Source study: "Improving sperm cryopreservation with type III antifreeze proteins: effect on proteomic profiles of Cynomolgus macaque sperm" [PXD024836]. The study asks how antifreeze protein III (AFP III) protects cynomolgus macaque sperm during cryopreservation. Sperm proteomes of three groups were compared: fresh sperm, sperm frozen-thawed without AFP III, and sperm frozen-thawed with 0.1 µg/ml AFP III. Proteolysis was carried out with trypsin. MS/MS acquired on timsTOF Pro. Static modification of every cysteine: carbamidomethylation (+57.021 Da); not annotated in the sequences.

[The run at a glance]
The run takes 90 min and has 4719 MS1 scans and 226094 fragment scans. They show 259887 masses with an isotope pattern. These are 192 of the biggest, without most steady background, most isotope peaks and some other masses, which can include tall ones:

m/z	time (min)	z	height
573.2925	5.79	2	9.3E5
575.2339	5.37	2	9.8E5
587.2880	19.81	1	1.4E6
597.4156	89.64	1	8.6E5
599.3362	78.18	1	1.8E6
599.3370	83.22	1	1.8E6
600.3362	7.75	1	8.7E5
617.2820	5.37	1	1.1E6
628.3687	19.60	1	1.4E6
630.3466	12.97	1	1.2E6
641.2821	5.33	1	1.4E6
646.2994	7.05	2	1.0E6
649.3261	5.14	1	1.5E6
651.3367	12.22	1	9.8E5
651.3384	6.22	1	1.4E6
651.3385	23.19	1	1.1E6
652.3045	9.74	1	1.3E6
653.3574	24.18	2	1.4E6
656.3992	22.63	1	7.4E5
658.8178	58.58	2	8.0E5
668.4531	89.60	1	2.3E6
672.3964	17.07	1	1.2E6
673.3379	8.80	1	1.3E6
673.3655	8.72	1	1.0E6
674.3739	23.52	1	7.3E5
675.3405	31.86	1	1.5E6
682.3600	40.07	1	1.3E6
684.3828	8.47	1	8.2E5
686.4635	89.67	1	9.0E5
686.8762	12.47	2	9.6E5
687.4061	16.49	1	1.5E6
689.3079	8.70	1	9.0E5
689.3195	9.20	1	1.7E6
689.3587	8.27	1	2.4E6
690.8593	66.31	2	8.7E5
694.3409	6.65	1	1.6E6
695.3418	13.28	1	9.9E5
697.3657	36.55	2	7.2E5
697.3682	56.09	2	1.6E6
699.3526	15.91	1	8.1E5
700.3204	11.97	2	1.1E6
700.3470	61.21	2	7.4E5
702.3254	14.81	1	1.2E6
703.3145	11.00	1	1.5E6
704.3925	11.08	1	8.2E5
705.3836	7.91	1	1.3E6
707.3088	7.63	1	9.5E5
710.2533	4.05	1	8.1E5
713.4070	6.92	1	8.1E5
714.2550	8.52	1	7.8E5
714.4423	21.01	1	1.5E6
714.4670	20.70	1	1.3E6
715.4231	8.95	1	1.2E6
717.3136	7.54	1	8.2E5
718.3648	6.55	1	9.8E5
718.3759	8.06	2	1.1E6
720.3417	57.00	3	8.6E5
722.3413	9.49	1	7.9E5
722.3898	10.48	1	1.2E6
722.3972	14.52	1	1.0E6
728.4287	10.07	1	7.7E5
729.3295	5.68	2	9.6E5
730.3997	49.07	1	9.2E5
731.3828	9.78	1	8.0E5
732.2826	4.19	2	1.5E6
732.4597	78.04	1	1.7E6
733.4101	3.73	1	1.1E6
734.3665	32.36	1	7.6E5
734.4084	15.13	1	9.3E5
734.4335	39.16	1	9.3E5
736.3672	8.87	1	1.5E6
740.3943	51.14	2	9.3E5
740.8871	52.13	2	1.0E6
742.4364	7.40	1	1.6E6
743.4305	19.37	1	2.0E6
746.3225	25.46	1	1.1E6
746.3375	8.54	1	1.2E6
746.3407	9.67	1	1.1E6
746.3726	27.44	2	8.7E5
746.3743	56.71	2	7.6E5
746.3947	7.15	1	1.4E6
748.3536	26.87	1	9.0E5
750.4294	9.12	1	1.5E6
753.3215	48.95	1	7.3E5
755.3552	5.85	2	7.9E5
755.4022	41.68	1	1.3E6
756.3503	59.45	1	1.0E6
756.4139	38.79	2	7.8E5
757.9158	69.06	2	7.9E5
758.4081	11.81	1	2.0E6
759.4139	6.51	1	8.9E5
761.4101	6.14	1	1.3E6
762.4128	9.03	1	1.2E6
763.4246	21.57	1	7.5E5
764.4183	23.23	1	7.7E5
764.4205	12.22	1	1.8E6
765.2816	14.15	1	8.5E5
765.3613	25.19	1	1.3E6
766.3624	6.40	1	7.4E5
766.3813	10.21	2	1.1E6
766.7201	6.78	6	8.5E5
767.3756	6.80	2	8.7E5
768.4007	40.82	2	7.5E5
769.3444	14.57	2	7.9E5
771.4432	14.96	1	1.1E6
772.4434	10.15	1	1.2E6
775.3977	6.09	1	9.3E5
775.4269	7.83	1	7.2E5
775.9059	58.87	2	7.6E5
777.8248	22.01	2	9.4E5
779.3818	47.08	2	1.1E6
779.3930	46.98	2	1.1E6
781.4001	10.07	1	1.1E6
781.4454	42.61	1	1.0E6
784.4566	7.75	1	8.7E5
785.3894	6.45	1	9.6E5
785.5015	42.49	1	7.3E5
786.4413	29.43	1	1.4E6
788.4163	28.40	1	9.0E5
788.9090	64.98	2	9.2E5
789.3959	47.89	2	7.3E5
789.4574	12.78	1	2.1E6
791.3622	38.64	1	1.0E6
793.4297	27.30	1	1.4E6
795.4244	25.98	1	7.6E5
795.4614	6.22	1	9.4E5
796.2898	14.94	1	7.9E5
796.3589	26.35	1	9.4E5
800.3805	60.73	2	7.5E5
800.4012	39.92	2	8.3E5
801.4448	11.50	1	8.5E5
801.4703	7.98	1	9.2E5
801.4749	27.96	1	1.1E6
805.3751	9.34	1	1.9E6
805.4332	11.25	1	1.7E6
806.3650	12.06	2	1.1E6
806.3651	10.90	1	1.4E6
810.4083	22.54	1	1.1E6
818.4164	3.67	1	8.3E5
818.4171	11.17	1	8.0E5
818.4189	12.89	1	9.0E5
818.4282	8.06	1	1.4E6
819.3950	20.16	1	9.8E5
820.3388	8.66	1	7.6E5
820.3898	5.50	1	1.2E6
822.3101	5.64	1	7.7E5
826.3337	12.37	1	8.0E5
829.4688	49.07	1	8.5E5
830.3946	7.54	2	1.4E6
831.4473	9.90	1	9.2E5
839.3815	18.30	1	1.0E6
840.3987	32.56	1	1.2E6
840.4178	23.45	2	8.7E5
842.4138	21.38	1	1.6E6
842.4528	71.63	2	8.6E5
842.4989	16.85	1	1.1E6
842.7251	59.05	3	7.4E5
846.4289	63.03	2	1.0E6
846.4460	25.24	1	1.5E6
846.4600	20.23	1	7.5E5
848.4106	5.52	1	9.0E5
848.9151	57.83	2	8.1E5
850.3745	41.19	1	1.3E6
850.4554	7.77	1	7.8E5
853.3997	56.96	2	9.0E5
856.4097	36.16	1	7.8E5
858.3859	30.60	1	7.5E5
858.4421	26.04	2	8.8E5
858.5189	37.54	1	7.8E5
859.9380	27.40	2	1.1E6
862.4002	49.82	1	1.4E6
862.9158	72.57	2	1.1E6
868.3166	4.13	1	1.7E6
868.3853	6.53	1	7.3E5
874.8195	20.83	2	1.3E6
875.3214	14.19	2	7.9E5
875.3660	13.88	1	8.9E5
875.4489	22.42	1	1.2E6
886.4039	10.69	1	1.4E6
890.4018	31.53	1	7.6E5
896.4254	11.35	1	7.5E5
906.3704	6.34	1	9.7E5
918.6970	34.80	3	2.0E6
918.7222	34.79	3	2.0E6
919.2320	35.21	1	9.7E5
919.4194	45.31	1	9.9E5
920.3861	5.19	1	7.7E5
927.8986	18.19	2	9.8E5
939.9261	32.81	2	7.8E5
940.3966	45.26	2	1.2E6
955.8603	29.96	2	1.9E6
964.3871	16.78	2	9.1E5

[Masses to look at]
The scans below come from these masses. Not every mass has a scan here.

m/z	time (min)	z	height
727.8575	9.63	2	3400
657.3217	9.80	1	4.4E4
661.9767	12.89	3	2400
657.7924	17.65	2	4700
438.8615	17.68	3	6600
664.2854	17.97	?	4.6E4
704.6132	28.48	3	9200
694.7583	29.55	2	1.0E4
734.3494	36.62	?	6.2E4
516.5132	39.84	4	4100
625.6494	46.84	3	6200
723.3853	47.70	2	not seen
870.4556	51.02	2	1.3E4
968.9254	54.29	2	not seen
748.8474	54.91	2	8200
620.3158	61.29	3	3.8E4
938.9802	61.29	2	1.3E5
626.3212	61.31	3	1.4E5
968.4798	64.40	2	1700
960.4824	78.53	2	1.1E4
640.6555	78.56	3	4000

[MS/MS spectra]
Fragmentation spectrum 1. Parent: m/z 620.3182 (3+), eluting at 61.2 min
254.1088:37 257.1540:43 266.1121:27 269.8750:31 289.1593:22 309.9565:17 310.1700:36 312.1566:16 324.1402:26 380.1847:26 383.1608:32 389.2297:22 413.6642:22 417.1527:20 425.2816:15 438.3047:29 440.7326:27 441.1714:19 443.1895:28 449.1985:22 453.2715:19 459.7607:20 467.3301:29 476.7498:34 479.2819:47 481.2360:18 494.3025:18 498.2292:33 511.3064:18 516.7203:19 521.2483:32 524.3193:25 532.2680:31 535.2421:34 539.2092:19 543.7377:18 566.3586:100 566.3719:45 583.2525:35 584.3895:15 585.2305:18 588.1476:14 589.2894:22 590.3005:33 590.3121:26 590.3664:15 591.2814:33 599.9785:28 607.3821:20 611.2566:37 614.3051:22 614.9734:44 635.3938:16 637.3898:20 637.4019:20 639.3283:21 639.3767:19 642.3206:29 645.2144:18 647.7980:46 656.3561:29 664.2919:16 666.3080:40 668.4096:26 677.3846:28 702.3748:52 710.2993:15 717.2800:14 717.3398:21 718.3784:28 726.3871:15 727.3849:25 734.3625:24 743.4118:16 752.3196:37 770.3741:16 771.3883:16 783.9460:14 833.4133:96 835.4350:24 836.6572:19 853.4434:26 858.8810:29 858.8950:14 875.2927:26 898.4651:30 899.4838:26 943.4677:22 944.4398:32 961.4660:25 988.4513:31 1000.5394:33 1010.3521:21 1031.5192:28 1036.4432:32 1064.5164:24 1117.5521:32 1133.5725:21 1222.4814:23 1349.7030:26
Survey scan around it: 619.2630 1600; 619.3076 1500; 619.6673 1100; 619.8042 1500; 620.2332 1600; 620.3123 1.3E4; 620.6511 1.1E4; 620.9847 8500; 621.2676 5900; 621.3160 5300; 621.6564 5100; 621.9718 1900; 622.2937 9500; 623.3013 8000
Fragment matches: 566.36 is b6, 833.41 is y7, 702.37 is y6, 257.15 is b3, 944.44 is y8-NH3, 898.47 is b9, 440.73 is b9-H2O++, 961.47 is y8, 614.31 is precursor-H2O+++, 589.29 is y5, 943.47 is y8-H2O, 1133.57 is y10, 453.27 is b5, 481.24 is y8++, 726.39 is b7, 425.28 is a5
Top hit: AGKPVICATQMLES[Dehydrated]MIK (doubtful, 25%); AGKPVICATQMLE[Dehydrated]SMIK (doubtful, 15%)

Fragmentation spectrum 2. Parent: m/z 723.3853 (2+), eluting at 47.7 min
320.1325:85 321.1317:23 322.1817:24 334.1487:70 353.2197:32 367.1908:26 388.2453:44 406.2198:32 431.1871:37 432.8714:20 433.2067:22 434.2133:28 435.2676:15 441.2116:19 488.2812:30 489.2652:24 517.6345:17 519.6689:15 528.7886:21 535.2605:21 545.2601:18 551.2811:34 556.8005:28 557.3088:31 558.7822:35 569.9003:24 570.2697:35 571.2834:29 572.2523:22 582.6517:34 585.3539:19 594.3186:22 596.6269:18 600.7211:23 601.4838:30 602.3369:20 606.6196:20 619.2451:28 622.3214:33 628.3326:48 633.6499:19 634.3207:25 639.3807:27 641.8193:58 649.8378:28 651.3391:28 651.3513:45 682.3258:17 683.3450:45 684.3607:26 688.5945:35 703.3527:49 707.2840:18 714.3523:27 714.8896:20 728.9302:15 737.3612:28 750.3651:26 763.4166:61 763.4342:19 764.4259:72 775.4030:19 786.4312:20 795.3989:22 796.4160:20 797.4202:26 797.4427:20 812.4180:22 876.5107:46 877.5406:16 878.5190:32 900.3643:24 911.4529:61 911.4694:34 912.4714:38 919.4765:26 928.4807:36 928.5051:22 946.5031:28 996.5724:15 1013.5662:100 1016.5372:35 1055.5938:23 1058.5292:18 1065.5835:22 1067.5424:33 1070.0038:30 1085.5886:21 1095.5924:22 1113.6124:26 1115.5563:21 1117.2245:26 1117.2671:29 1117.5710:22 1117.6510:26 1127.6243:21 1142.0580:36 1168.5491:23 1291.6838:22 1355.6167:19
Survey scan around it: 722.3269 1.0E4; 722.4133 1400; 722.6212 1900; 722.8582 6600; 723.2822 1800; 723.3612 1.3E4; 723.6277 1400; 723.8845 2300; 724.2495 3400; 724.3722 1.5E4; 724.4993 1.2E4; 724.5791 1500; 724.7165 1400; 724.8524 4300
Fragment matches: 1013.57 is y9, 320.13 is b3, 641.82 is b12-NH3++, 876.51 is y8, 683.35 is b6, 388.25 is y4, 912.47 is b8 13C, 570.27 is b5, 911.47 is b8, 1115.56 is b10, 714.89 is precursor-NH3++, 763.43 is y7, 1058.53 is b9
Top hit: Q[Ammonia-loss]HAIHIIDFGLAK (doubtful, 35%)

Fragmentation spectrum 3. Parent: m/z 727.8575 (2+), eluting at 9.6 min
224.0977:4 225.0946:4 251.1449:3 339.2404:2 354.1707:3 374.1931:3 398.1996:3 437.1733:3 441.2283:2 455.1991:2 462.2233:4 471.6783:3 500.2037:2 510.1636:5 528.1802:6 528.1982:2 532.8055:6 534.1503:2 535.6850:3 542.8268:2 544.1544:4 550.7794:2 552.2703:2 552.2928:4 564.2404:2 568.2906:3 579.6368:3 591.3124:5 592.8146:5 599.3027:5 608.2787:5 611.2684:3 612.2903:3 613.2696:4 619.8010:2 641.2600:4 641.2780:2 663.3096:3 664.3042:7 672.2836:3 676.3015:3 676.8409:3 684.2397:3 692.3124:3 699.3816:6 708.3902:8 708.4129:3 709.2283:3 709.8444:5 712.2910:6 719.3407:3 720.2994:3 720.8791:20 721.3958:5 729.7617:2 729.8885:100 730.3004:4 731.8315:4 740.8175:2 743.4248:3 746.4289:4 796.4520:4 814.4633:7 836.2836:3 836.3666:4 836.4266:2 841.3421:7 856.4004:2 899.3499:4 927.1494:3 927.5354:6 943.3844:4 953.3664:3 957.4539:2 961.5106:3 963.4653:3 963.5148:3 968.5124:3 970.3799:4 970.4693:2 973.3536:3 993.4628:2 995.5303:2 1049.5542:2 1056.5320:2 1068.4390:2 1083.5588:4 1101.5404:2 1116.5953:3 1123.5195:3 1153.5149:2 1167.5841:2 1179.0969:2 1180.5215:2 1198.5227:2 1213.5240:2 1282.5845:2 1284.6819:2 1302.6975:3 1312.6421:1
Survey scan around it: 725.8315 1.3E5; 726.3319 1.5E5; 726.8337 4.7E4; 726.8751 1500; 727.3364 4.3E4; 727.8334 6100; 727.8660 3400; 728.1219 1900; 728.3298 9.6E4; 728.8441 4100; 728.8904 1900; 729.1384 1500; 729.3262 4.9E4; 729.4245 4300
Fragment matches: 814.46 is y7, 841.34 is b7, 528.18 is b4, 532.81 is y9++, 927.54 is y8, 712.29 is b6, 510.16 is b4-H2O, 613.27 is a5, 970.38 is b8, 796.45 is y7-H2O, 743.42 is y6, 719.34 is precursor-NH3++, 641.28 is b5, 1180.52 is b10
Top hit: [Acetyl]-TSCHIAEEPIKK (fairly confident, 90%)

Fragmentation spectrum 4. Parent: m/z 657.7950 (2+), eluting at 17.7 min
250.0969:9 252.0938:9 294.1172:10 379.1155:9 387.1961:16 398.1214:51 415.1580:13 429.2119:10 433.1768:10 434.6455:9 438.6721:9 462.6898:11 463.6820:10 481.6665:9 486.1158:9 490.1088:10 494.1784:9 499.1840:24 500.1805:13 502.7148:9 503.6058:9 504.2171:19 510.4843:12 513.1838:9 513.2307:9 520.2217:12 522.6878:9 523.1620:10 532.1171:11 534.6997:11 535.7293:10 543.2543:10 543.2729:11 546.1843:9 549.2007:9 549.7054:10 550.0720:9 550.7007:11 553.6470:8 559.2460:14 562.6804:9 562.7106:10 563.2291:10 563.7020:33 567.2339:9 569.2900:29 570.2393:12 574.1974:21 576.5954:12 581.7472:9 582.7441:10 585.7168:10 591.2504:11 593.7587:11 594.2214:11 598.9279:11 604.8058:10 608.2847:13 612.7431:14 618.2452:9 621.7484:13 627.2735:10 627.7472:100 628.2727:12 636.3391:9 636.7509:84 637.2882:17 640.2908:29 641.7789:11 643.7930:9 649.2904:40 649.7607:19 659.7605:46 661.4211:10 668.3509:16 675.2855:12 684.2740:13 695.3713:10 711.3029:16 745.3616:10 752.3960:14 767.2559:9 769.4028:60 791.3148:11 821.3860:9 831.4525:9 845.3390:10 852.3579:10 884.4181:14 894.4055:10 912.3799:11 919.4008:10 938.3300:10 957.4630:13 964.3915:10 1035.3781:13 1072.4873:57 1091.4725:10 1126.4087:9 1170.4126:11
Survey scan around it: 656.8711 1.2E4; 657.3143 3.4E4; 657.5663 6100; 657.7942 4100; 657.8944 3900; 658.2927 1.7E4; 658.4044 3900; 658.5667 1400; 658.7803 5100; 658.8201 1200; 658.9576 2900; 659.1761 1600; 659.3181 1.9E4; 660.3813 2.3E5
Fragment matches: 769.40 is y6, 1072.49 is y9, 398.12 is b4-NH3, 649.29 is precursor-NH3++, 569.29 is y4, 668.35 is y5, 415.16 is b4, 957.46 is y8
Top hit: QNDGMTVWHAR (confident, 99%)

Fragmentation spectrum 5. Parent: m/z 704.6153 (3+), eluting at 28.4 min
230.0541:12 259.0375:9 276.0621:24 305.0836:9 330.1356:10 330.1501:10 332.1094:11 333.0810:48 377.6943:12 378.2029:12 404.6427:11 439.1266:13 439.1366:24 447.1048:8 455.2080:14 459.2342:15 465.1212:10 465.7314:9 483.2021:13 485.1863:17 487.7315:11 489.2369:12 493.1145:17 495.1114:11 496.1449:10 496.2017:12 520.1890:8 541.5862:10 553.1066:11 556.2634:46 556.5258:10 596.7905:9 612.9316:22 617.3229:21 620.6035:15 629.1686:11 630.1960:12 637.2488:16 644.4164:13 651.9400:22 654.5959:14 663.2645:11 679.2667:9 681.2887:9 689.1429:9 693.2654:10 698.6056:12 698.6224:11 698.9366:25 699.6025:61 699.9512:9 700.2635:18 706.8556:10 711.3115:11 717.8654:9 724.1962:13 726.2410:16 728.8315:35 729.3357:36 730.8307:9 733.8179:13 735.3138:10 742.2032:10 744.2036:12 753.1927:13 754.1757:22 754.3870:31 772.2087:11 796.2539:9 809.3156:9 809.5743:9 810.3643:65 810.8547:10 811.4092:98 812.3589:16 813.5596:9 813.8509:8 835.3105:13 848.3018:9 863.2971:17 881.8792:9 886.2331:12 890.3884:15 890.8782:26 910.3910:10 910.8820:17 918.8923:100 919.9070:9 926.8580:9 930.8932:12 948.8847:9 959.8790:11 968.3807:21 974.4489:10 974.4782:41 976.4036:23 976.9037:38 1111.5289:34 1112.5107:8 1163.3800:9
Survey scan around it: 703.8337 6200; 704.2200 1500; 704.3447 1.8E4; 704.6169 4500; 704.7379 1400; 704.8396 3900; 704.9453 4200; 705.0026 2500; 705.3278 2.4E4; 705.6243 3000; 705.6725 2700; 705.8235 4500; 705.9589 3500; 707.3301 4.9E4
Fragment matches: 918.89 is y15++, 811.41 is y7, 810.36 is y13++, 333.08 is b3, 556.26 is y9++, 974.48 is y8, 976.90 is y16++ 13C, 729.34 is y12++ 13C, 728.83 is y12++, 1111.53 is y9, 754.39 is y6, 698.94 is precursor-NH3+++, 276.06 is b2, 976.40 is y16++, 612.93 is y15+++, 617.32 is y5, 493.11 is b4, 890.39 is y14++, 753.19 is b6-H2O, 439.13 is CYD internal, 377.69 is y6++, 698.62 is precursor-H2O+++, 487.73 is y8++, 910.39 is y15-NH3++, 465.12 is a4, 330.14 is SNQ internal, 496.14 is DGCY internal, 881.88 is y14-NH3++, 596.79 is y10-H2O++, 305.08 is a3
Top hit: CDGCYDMVHYGHSNQLR (confident, 99%)

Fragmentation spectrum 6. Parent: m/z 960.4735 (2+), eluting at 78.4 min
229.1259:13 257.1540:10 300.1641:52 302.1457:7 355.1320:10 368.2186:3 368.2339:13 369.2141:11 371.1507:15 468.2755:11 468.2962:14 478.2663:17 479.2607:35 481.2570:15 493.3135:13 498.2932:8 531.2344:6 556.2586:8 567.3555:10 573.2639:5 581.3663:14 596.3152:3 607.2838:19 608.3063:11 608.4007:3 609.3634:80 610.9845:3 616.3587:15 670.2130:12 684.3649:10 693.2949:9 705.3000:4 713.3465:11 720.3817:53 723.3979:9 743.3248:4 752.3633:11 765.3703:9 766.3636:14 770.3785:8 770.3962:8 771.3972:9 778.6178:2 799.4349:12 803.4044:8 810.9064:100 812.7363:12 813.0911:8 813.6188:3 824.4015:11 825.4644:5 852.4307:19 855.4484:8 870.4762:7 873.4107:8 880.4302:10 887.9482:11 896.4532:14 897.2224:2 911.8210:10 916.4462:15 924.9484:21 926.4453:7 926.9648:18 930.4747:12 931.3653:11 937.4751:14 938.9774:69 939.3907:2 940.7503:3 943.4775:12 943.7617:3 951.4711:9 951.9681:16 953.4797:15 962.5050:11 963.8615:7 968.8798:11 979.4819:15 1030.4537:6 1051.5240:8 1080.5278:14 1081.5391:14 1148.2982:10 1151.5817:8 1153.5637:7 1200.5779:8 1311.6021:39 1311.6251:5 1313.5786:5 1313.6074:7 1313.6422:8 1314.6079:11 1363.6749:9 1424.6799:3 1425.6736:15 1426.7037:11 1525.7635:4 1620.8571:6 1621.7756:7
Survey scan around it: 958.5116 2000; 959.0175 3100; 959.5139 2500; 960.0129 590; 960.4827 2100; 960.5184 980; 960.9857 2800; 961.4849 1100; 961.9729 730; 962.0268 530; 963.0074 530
Fragment matches: 810.91 is y14++, 609.36 is b6, 720.38 is y6, 300.16 is b3, 1311.60 is y11, 479.26 is b5-NH3, 478.27 is y4, 951.97 is precursor-NH3++, 979.48 is y8, 1425.67 is b13-NH3, 916.45 is y16-NH3++, 1081.54 is y9 13C, 896.45 is y15++, 1080.53 is y9, 229.13 is GK[Carbamyl] internal, 713.35 is b13-NH3++, 752.36 is b7-NH3, 887.95 is y15-NH3++, 765.37 is b14++, 951.47 is precursor-H2O++, 1200.58 is b11, 1051.52 is b10-H2O, 1151.58 is y10, 1424.68 is y12
Top hit: AGK[Carbamyl]PVICATQMLESMIK (fairly confident, 85%)

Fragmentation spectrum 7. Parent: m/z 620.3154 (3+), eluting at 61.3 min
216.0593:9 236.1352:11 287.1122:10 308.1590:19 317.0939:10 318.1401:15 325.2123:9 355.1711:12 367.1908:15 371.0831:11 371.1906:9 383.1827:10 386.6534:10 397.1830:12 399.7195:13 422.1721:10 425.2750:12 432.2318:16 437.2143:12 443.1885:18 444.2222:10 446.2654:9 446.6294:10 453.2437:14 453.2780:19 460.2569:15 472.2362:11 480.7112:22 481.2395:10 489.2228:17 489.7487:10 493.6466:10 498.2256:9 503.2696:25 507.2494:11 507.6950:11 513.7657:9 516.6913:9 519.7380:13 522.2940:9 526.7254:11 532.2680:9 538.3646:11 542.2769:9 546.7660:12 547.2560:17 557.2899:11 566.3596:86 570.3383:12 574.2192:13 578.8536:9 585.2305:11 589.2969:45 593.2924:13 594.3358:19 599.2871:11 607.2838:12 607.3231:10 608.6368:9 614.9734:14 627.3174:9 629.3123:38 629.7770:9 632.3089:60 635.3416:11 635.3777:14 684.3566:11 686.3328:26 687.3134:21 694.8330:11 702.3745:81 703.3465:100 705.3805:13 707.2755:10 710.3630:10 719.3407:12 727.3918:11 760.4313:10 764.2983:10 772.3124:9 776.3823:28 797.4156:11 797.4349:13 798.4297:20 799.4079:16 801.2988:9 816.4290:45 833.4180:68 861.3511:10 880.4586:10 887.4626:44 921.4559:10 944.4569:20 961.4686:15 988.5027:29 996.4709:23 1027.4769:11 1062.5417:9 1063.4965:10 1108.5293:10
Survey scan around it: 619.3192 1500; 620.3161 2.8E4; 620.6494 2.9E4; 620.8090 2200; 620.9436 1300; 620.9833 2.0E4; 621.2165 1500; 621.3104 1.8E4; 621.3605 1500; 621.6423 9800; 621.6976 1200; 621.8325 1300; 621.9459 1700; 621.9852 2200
Fragment matches: 566.36 is b6, 702.37 is y6, 833.42 is y7, 589.30 is y5, 944.46 is y8-NH3, 453.28 is b5, 443.19 is MLES[Dehydrated] internal, 961.47 is y8, 460.26 is y4, 797.43 is b8, 694.83 is y12-H2O++, 538.36 is a6, 472.24 is y8-H2O++, 684.36 is y6-H2O, 880.46 is b9-H2O, 481.24 is y8++, 444.22 is VICA internal, 627.32 is b12-NH3++, 1062.54 is y9, 513.77 is b10++
Top hit: AGKPVICATQMLES[Dehydrated]MIK (leaning, 80%); AGKPVICATQMLE[Dehydrated]SMIK (doubtful, 5%)

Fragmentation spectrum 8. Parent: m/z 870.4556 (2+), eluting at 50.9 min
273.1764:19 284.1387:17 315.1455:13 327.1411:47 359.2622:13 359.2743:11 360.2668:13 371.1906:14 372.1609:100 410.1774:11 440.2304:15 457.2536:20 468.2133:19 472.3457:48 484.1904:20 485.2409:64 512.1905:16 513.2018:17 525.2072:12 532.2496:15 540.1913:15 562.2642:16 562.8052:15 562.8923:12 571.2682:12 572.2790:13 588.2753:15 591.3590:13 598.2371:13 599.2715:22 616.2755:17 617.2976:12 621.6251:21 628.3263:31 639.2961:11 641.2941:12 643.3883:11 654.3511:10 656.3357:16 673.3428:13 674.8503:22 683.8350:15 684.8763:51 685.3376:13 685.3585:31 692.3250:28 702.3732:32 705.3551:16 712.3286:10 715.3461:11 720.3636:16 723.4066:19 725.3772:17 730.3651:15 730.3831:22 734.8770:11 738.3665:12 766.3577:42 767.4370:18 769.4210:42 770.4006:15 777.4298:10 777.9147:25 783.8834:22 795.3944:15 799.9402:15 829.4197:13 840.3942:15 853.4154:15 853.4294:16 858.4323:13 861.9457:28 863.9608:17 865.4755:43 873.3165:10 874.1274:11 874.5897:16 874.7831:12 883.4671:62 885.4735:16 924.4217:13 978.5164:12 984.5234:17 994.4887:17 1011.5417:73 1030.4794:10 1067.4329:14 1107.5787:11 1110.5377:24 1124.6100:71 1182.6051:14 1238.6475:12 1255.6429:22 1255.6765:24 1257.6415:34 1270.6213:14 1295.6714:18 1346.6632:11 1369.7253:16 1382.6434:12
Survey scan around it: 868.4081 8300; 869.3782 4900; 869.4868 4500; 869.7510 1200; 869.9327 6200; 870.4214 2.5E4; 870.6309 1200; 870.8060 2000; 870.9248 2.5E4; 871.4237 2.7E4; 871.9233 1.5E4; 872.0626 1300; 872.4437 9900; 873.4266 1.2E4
Fragment matches: 372.16 is b3, 1011.54 is y8, 1124.61 is y9, 485.24 is b4, 883.47 is y7, 684.88 is y11++, 472.35 is y4, 769.42 is y6, 628.33 is y10++, 861.95 is precursor-NH3++, 777.91 is y12++, 1255.68 is y10, 599.27 is b5-NH3, 457.25 is a4, 468.21 is b4-NH3, 994.49 is y8-NH3, 616.28 is b5, 562.81 is y9++, 540.19 is QNCH internal, 840.39 is b7-NH3, 359.26 is y3, 1238.65 is y10-NH3, 1107.58 is y9-NH3, 712.33 is b6-NH3
Top hit: GQWLMLQNCHLLVK (fairly confident, 90%)

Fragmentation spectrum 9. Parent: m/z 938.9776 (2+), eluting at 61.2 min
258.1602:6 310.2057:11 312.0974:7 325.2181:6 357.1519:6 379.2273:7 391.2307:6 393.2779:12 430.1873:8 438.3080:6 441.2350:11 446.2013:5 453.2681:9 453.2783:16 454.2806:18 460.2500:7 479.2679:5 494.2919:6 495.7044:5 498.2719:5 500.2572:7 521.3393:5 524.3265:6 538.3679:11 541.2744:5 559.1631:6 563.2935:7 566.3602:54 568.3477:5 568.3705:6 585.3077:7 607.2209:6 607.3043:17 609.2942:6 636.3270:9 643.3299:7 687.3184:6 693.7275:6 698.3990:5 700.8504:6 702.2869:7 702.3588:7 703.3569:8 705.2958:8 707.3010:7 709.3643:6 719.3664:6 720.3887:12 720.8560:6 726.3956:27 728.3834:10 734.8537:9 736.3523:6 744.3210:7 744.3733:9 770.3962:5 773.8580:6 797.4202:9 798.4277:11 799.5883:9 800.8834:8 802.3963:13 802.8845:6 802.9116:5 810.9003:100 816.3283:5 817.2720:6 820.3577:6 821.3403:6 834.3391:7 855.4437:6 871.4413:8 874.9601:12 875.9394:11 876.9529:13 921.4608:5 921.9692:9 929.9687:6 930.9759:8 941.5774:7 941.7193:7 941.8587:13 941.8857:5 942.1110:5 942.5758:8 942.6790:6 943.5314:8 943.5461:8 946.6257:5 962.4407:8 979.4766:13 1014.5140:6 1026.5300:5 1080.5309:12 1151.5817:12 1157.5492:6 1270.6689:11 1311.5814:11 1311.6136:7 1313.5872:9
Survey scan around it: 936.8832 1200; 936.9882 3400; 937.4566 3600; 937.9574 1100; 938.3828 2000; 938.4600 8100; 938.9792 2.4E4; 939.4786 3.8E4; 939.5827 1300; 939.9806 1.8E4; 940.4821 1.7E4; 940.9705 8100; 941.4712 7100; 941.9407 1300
Against scan 6, this peptide measures about 42.99 Da lighter. Shared peaks include scan 6's y6, y8, y9, y10, y11 and y14++. Shifted by that mass, divided by the ion's charge: scan 6's b6 to 566.36, y15++ to 874.96.
Fragment matches: 810.90 is y14++, 566.36 is b6, 726.40 is b7, 607.30 is y5, 453.28 is b5, 802.40 is y14-NH3++, 979.48 is y8, 874.96 is y15++, 1080.53 is y9, 720.39 is y6, 1151.58 is y10, 441.24 is b9-NH3++, 1270.67 is b12, 538.37 is a6, 734.85 is b14-H2O++, 797.42 is b8, 703.36 is y6-NH3, 962.44 is y8-NH3, 800.88 is b15-NH3++, 1311.61 is y11, 460.25 is y4-H2O, 709.36 is b7-NH3, 1157.55 is b11, 929.97 is precursor-H2O++, 391.23 is y3, 325.22 is KPV internal, 541.27 is PVICA internal, 698.40 is a7, 446.20 is ICAT internal, 1026.53 is b10
Top hit: AGKPVICATQMLESMIK (confident, 99%)

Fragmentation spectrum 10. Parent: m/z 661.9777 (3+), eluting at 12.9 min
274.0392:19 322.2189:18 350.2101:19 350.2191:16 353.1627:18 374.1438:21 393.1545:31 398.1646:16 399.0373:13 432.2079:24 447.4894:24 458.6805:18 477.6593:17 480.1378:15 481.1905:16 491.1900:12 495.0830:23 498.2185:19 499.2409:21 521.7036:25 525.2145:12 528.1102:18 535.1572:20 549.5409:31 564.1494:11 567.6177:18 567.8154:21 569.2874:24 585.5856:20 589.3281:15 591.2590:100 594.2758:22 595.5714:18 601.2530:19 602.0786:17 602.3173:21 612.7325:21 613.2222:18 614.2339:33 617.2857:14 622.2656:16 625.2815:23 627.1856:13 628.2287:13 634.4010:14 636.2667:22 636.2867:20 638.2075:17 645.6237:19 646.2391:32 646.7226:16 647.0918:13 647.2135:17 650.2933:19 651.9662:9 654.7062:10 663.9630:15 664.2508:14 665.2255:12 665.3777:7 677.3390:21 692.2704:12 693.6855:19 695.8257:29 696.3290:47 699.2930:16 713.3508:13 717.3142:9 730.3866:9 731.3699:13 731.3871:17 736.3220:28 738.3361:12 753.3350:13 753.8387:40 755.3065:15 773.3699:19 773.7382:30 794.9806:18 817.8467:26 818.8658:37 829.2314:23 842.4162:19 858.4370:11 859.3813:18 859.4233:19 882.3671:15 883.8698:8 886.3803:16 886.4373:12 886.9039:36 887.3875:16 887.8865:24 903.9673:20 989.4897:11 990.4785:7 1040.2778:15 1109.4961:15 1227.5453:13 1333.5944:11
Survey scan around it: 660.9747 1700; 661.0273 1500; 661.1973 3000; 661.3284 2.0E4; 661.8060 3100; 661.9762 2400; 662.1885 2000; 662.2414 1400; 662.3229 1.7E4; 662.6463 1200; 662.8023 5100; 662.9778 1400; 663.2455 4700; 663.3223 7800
Fragment matches: 591.26 is y14+++, 696.33 is y11++ 13C, 695.83 is y11++, 817.85 is y13++, 594.28 is b5, 602.32 is y5, 636.29 is y10-H2O++, 322.22 is a3, 350.22 is b3, 886.38 is y14++, 1109.50 is y9-NH3, 713.35 is y6-NH3, 753.34 is y12++, 989.49 is y8, 858.44 is y7, 730.39 is y6
Top hit: LVHEDTYHMQQGLQER (fairly confident, 90%)

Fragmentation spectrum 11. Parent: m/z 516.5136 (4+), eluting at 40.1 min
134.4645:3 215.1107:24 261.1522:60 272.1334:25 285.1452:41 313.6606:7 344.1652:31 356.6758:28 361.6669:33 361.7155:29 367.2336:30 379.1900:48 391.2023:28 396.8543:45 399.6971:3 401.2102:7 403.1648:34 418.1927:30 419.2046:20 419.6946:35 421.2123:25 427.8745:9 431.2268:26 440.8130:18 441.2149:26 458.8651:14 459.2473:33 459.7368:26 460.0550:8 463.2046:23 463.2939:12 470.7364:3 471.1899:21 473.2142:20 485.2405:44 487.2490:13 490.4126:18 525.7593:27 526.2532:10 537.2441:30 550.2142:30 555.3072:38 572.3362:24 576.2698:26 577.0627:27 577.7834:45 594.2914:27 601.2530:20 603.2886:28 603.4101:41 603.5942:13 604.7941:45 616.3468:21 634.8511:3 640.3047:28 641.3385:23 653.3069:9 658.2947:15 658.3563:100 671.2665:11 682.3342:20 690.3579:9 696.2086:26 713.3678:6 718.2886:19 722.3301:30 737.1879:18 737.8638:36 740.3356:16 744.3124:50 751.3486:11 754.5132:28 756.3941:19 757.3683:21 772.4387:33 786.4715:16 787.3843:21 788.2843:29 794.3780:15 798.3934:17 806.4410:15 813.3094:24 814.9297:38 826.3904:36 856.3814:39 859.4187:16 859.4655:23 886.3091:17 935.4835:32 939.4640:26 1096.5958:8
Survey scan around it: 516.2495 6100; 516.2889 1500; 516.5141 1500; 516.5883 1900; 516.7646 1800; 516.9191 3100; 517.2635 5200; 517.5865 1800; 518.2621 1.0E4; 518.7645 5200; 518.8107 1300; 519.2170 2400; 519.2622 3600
Fragment matches: 658.36 is y5, 737.86 is b13-H2O++, 361.67 is b6-H2O++, 344.17 is y2-NH3, 722.33 is b6-H2O, 391.20 is a3, 603.29 is b10++, 525.76 is b9-H2O++, 594.29 is b10-H2O++, 441.21 is y3-NH3, 272.13 is b2, 641.34 is y5-NH3, 419.20 is b3, 740.34 is b6, 526.25 is b9-NH3++, 653.31 is b5, 1096.60 is y9
Top hit: DRFPHSNLTHSLSLPWR (tentative, 50%)

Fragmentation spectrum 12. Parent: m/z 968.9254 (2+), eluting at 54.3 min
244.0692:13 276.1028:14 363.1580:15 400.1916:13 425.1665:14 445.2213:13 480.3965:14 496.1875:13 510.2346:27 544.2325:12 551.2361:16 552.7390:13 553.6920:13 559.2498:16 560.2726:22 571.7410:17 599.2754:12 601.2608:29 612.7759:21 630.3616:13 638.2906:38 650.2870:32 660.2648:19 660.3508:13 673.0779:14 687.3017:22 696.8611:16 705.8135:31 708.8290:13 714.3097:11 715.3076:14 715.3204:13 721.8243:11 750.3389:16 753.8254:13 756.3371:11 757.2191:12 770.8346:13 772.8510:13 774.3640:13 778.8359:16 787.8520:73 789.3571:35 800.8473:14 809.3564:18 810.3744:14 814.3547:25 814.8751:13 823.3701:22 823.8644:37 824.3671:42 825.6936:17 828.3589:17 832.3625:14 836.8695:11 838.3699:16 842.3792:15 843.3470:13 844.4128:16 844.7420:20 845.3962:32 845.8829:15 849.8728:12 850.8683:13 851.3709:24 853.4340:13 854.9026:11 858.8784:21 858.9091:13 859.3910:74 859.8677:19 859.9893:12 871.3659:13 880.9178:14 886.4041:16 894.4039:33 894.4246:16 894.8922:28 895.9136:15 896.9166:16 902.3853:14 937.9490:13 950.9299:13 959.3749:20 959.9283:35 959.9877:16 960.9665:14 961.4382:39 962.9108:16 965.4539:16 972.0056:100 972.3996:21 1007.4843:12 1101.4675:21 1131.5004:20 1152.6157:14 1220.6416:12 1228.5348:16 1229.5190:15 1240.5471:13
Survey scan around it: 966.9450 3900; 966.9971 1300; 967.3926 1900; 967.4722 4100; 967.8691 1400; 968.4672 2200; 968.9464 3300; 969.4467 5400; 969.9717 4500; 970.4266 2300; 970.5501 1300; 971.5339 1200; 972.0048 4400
Fragment matches: 787.85 is b14++, 824.37 is b15++ 13C2, 638.29 is y6, 823.86 is b15++ 13C, 959.93 is precursor-H2O++, 894.40 is b17++, 650.29 is b12++, 705.81 is b13-NH3++, 510.23 is y5, 814.35 is b15-H2O++, 823.37 is b15++, 972.40 is b8, 858.88 is b16++, 1228.53 is b11, 778.84 is b14-H2O++, 965.45 is y10, 496.19 is b4, 849.87 is b16-H2O++, 714.31 is b13++, 756.34 is b6
Top hit: TPHCFLTDQGAAQFAAAM (confident, 98%)

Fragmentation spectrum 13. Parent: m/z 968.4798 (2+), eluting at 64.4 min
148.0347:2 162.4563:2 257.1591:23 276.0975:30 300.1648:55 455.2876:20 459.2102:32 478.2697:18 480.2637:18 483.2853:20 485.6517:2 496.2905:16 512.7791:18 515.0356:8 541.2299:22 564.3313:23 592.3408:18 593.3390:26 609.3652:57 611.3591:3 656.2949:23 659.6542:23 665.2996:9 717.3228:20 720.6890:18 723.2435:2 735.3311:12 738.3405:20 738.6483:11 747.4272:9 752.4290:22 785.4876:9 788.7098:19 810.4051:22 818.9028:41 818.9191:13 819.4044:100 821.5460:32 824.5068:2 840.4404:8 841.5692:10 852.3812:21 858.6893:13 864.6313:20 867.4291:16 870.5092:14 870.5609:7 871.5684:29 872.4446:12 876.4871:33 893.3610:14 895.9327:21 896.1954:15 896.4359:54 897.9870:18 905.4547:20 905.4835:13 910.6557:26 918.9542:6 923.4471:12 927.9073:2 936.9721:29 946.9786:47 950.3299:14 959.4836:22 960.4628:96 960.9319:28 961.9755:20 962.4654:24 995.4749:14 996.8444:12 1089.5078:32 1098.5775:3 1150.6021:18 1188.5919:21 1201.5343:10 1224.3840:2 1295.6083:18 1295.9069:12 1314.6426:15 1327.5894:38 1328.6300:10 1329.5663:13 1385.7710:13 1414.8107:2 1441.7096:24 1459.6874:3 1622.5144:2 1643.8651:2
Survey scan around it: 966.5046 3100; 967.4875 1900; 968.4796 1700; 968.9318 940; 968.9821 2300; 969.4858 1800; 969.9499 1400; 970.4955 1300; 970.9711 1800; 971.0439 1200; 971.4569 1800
Fragment matches: 609.37 is b6, 300.16 is b3, 818.90 is y14++, 1327.59 is y11, 1441.71 is b13-NH3, 810.41 is y14-NH3++, 959.48 is precursor-H2O++, 895.93 is y15-NH3++, 592.34 is b6-NH3, 478.27 is y4, 496.29 is b5, 867.43 is y7, 995.47 is y8, 840.44 is b8
Top hit: AGK[Carbamyl]PVICATQM[Oxidation]LESMIK (doubtful, 30%)

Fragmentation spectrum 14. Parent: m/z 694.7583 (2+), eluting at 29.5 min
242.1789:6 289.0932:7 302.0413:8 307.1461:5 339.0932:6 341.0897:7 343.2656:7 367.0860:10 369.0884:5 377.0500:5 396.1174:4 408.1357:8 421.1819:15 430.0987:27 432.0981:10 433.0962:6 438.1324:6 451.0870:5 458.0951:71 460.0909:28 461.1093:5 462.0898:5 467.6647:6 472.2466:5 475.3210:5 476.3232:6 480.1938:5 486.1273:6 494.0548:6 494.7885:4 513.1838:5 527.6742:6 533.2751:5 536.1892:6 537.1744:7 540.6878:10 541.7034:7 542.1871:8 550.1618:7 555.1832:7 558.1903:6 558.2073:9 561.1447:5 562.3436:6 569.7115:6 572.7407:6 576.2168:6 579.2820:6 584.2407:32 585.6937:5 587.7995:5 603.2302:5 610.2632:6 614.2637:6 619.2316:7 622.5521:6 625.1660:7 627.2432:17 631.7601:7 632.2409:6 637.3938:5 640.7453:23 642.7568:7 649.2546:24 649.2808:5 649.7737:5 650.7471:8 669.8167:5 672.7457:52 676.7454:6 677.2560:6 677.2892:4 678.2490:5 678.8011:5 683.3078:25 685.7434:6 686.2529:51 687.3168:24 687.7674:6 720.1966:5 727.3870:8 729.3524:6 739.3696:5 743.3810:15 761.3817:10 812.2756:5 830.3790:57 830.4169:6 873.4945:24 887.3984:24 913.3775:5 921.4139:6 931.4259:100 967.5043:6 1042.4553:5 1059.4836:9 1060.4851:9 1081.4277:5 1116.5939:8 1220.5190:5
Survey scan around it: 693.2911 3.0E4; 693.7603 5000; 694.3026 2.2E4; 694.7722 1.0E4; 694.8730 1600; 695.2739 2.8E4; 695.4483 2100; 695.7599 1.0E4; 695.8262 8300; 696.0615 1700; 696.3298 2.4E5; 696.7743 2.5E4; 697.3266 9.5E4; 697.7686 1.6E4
Fragment matches: no ion series assigned
Top hit: no confident match

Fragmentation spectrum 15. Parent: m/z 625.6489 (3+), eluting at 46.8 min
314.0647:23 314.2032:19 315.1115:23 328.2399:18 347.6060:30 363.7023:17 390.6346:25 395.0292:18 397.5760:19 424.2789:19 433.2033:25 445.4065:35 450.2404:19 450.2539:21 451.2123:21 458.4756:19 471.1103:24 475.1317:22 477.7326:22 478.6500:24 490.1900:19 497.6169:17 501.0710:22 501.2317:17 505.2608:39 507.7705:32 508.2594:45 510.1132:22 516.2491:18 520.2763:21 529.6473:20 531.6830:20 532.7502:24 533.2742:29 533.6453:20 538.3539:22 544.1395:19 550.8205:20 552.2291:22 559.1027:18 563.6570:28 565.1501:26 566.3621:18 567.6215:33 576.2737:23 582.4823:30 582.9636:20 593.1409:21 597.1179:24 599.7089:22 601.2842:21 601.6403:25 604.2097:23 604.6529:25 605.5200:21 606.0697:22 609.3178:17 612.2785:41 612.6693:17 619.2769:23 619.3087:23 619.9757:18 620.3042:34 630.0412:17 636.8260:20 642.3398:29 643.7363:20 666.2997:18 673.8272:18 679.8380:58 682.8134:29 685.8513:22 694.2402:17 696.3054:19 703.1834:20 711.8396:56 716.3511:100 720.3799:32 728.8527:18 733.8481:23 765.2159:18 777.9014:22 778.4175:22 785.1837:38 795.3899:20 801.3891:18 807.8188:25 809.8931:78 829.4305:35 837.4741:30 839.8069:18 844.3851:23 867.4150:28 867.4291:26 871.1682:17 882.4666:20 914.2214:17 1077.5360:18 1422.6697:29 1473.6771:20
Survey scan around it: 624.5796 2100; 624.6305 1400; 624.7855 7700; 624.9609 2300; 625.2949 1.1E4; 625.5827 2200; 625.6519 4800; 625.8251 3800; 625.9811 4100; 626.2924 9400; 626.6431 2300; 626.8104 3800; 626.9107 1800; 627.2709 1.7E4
Fragment matches: no ion series assigned
Top hit: unassigned

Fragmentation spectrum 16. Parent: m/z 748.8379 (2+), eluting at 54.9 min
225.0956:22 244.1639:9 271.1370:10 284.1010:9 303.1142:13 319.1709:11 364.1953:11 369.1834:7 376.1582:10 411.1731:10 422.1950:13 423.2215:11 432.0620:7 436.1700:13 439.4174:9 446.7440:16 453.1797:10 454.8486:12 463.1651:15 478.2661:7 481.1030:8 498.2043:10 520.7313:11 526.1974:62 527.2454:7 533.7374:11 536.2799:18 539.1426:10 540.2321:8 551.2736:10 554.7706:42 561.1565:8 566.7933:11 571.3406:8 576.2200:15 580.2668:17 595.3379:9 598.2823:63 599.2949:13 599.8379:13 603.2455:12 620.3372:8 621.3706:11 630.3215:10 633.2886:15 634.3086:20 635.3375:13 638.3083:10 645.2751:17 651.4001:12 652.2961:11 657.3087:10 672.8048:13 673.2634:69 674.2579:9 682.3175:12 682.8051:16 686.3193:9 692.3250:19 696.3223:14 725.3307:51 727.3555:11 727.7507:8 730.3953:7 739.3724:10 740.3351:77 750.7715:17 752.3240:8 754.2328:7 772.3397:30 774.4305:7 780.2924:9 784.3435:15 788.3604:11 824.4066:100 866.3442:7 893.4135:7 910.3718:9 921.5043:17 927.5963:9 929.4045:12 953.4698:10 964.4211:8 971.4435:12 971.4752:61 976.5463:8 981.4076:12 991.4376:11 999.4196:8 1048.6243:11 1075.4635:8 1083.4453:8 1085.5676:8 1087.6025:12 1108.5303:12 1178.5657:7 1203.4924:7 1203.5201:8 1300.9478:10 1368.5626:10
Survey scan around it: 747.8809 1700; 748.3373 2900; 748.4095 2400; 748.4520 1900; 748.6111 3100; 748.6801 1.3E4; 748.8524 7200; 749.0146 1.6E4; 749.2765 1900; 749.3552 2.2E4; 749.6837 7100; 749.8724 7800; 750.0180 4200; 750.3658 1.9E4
Fragment matches: 824.41 is y8, 740.34 is precursor-NH3++, 673.26 is b5, 598.28 is y11++, 526.20 is b4, 971.48 is y9, 725.33 is y7, 554.77 is y10++, 772.34 is b6, 645.28 is a5, 682.81 is y12-NH3++, 1108.53 is y10, 682.32 is y12-H2O++, 423.22 is y3, 411.17 is WSH internal, 638.31 is y6, 498.20 is a4, 551.27 is y5, 953.47 is y9-H2O, 284.10 is b2-H2O, 999.42 is b9-H2O, 1203.52 is b11
Top hit: DWSHFVSSAGEFK (confident, 99%)

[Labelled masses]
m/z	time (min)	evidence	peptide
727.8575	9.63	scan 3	[Acetyl]-TSCHIAEEPIKK
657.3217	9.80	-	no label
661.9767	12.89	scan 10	LVHEDTYHMQQGLQER
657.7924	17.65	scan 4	QNDGMTVWHAR
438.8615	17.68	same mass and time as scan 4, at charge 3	QNDGMTVWHAR
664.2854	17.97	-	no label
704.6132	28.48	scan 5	CDGCYDMVHYGHSNQLR
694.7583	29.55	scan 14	no label
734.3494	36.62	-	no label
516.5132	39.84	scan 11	DRFPHSNLTHSLSLPWR (only a guess)
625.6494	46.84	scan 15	no label
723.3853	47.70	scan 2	Q[Ammonia-loss]HAIHIIDFGLAK (only a guess)
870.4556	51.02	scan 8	GQWLMLQNCHLLVK
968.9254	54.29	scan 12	TPHCFLTDQGAAQFAAAM
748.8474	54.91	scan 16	DWSHFVSSAGEFK
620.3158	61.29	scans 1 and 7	AGKPVICATQMLES[Dehydrated]MIK (site uncertain)
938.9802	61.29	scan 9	AGKPVICATQMLESMIK
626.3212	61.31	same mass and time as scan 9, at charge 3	AGKPVICATQMLESMIK
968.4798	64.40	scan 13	AGK[Carbamyl]PVICATQM[Oxidation]LESMIK (only a guess)
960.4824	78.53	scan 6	AGK[Carbamyl]PVICATQMLESMIK
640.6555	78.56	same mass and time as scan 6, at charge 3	AGK[Carbamyl]PVICATQMLESMIK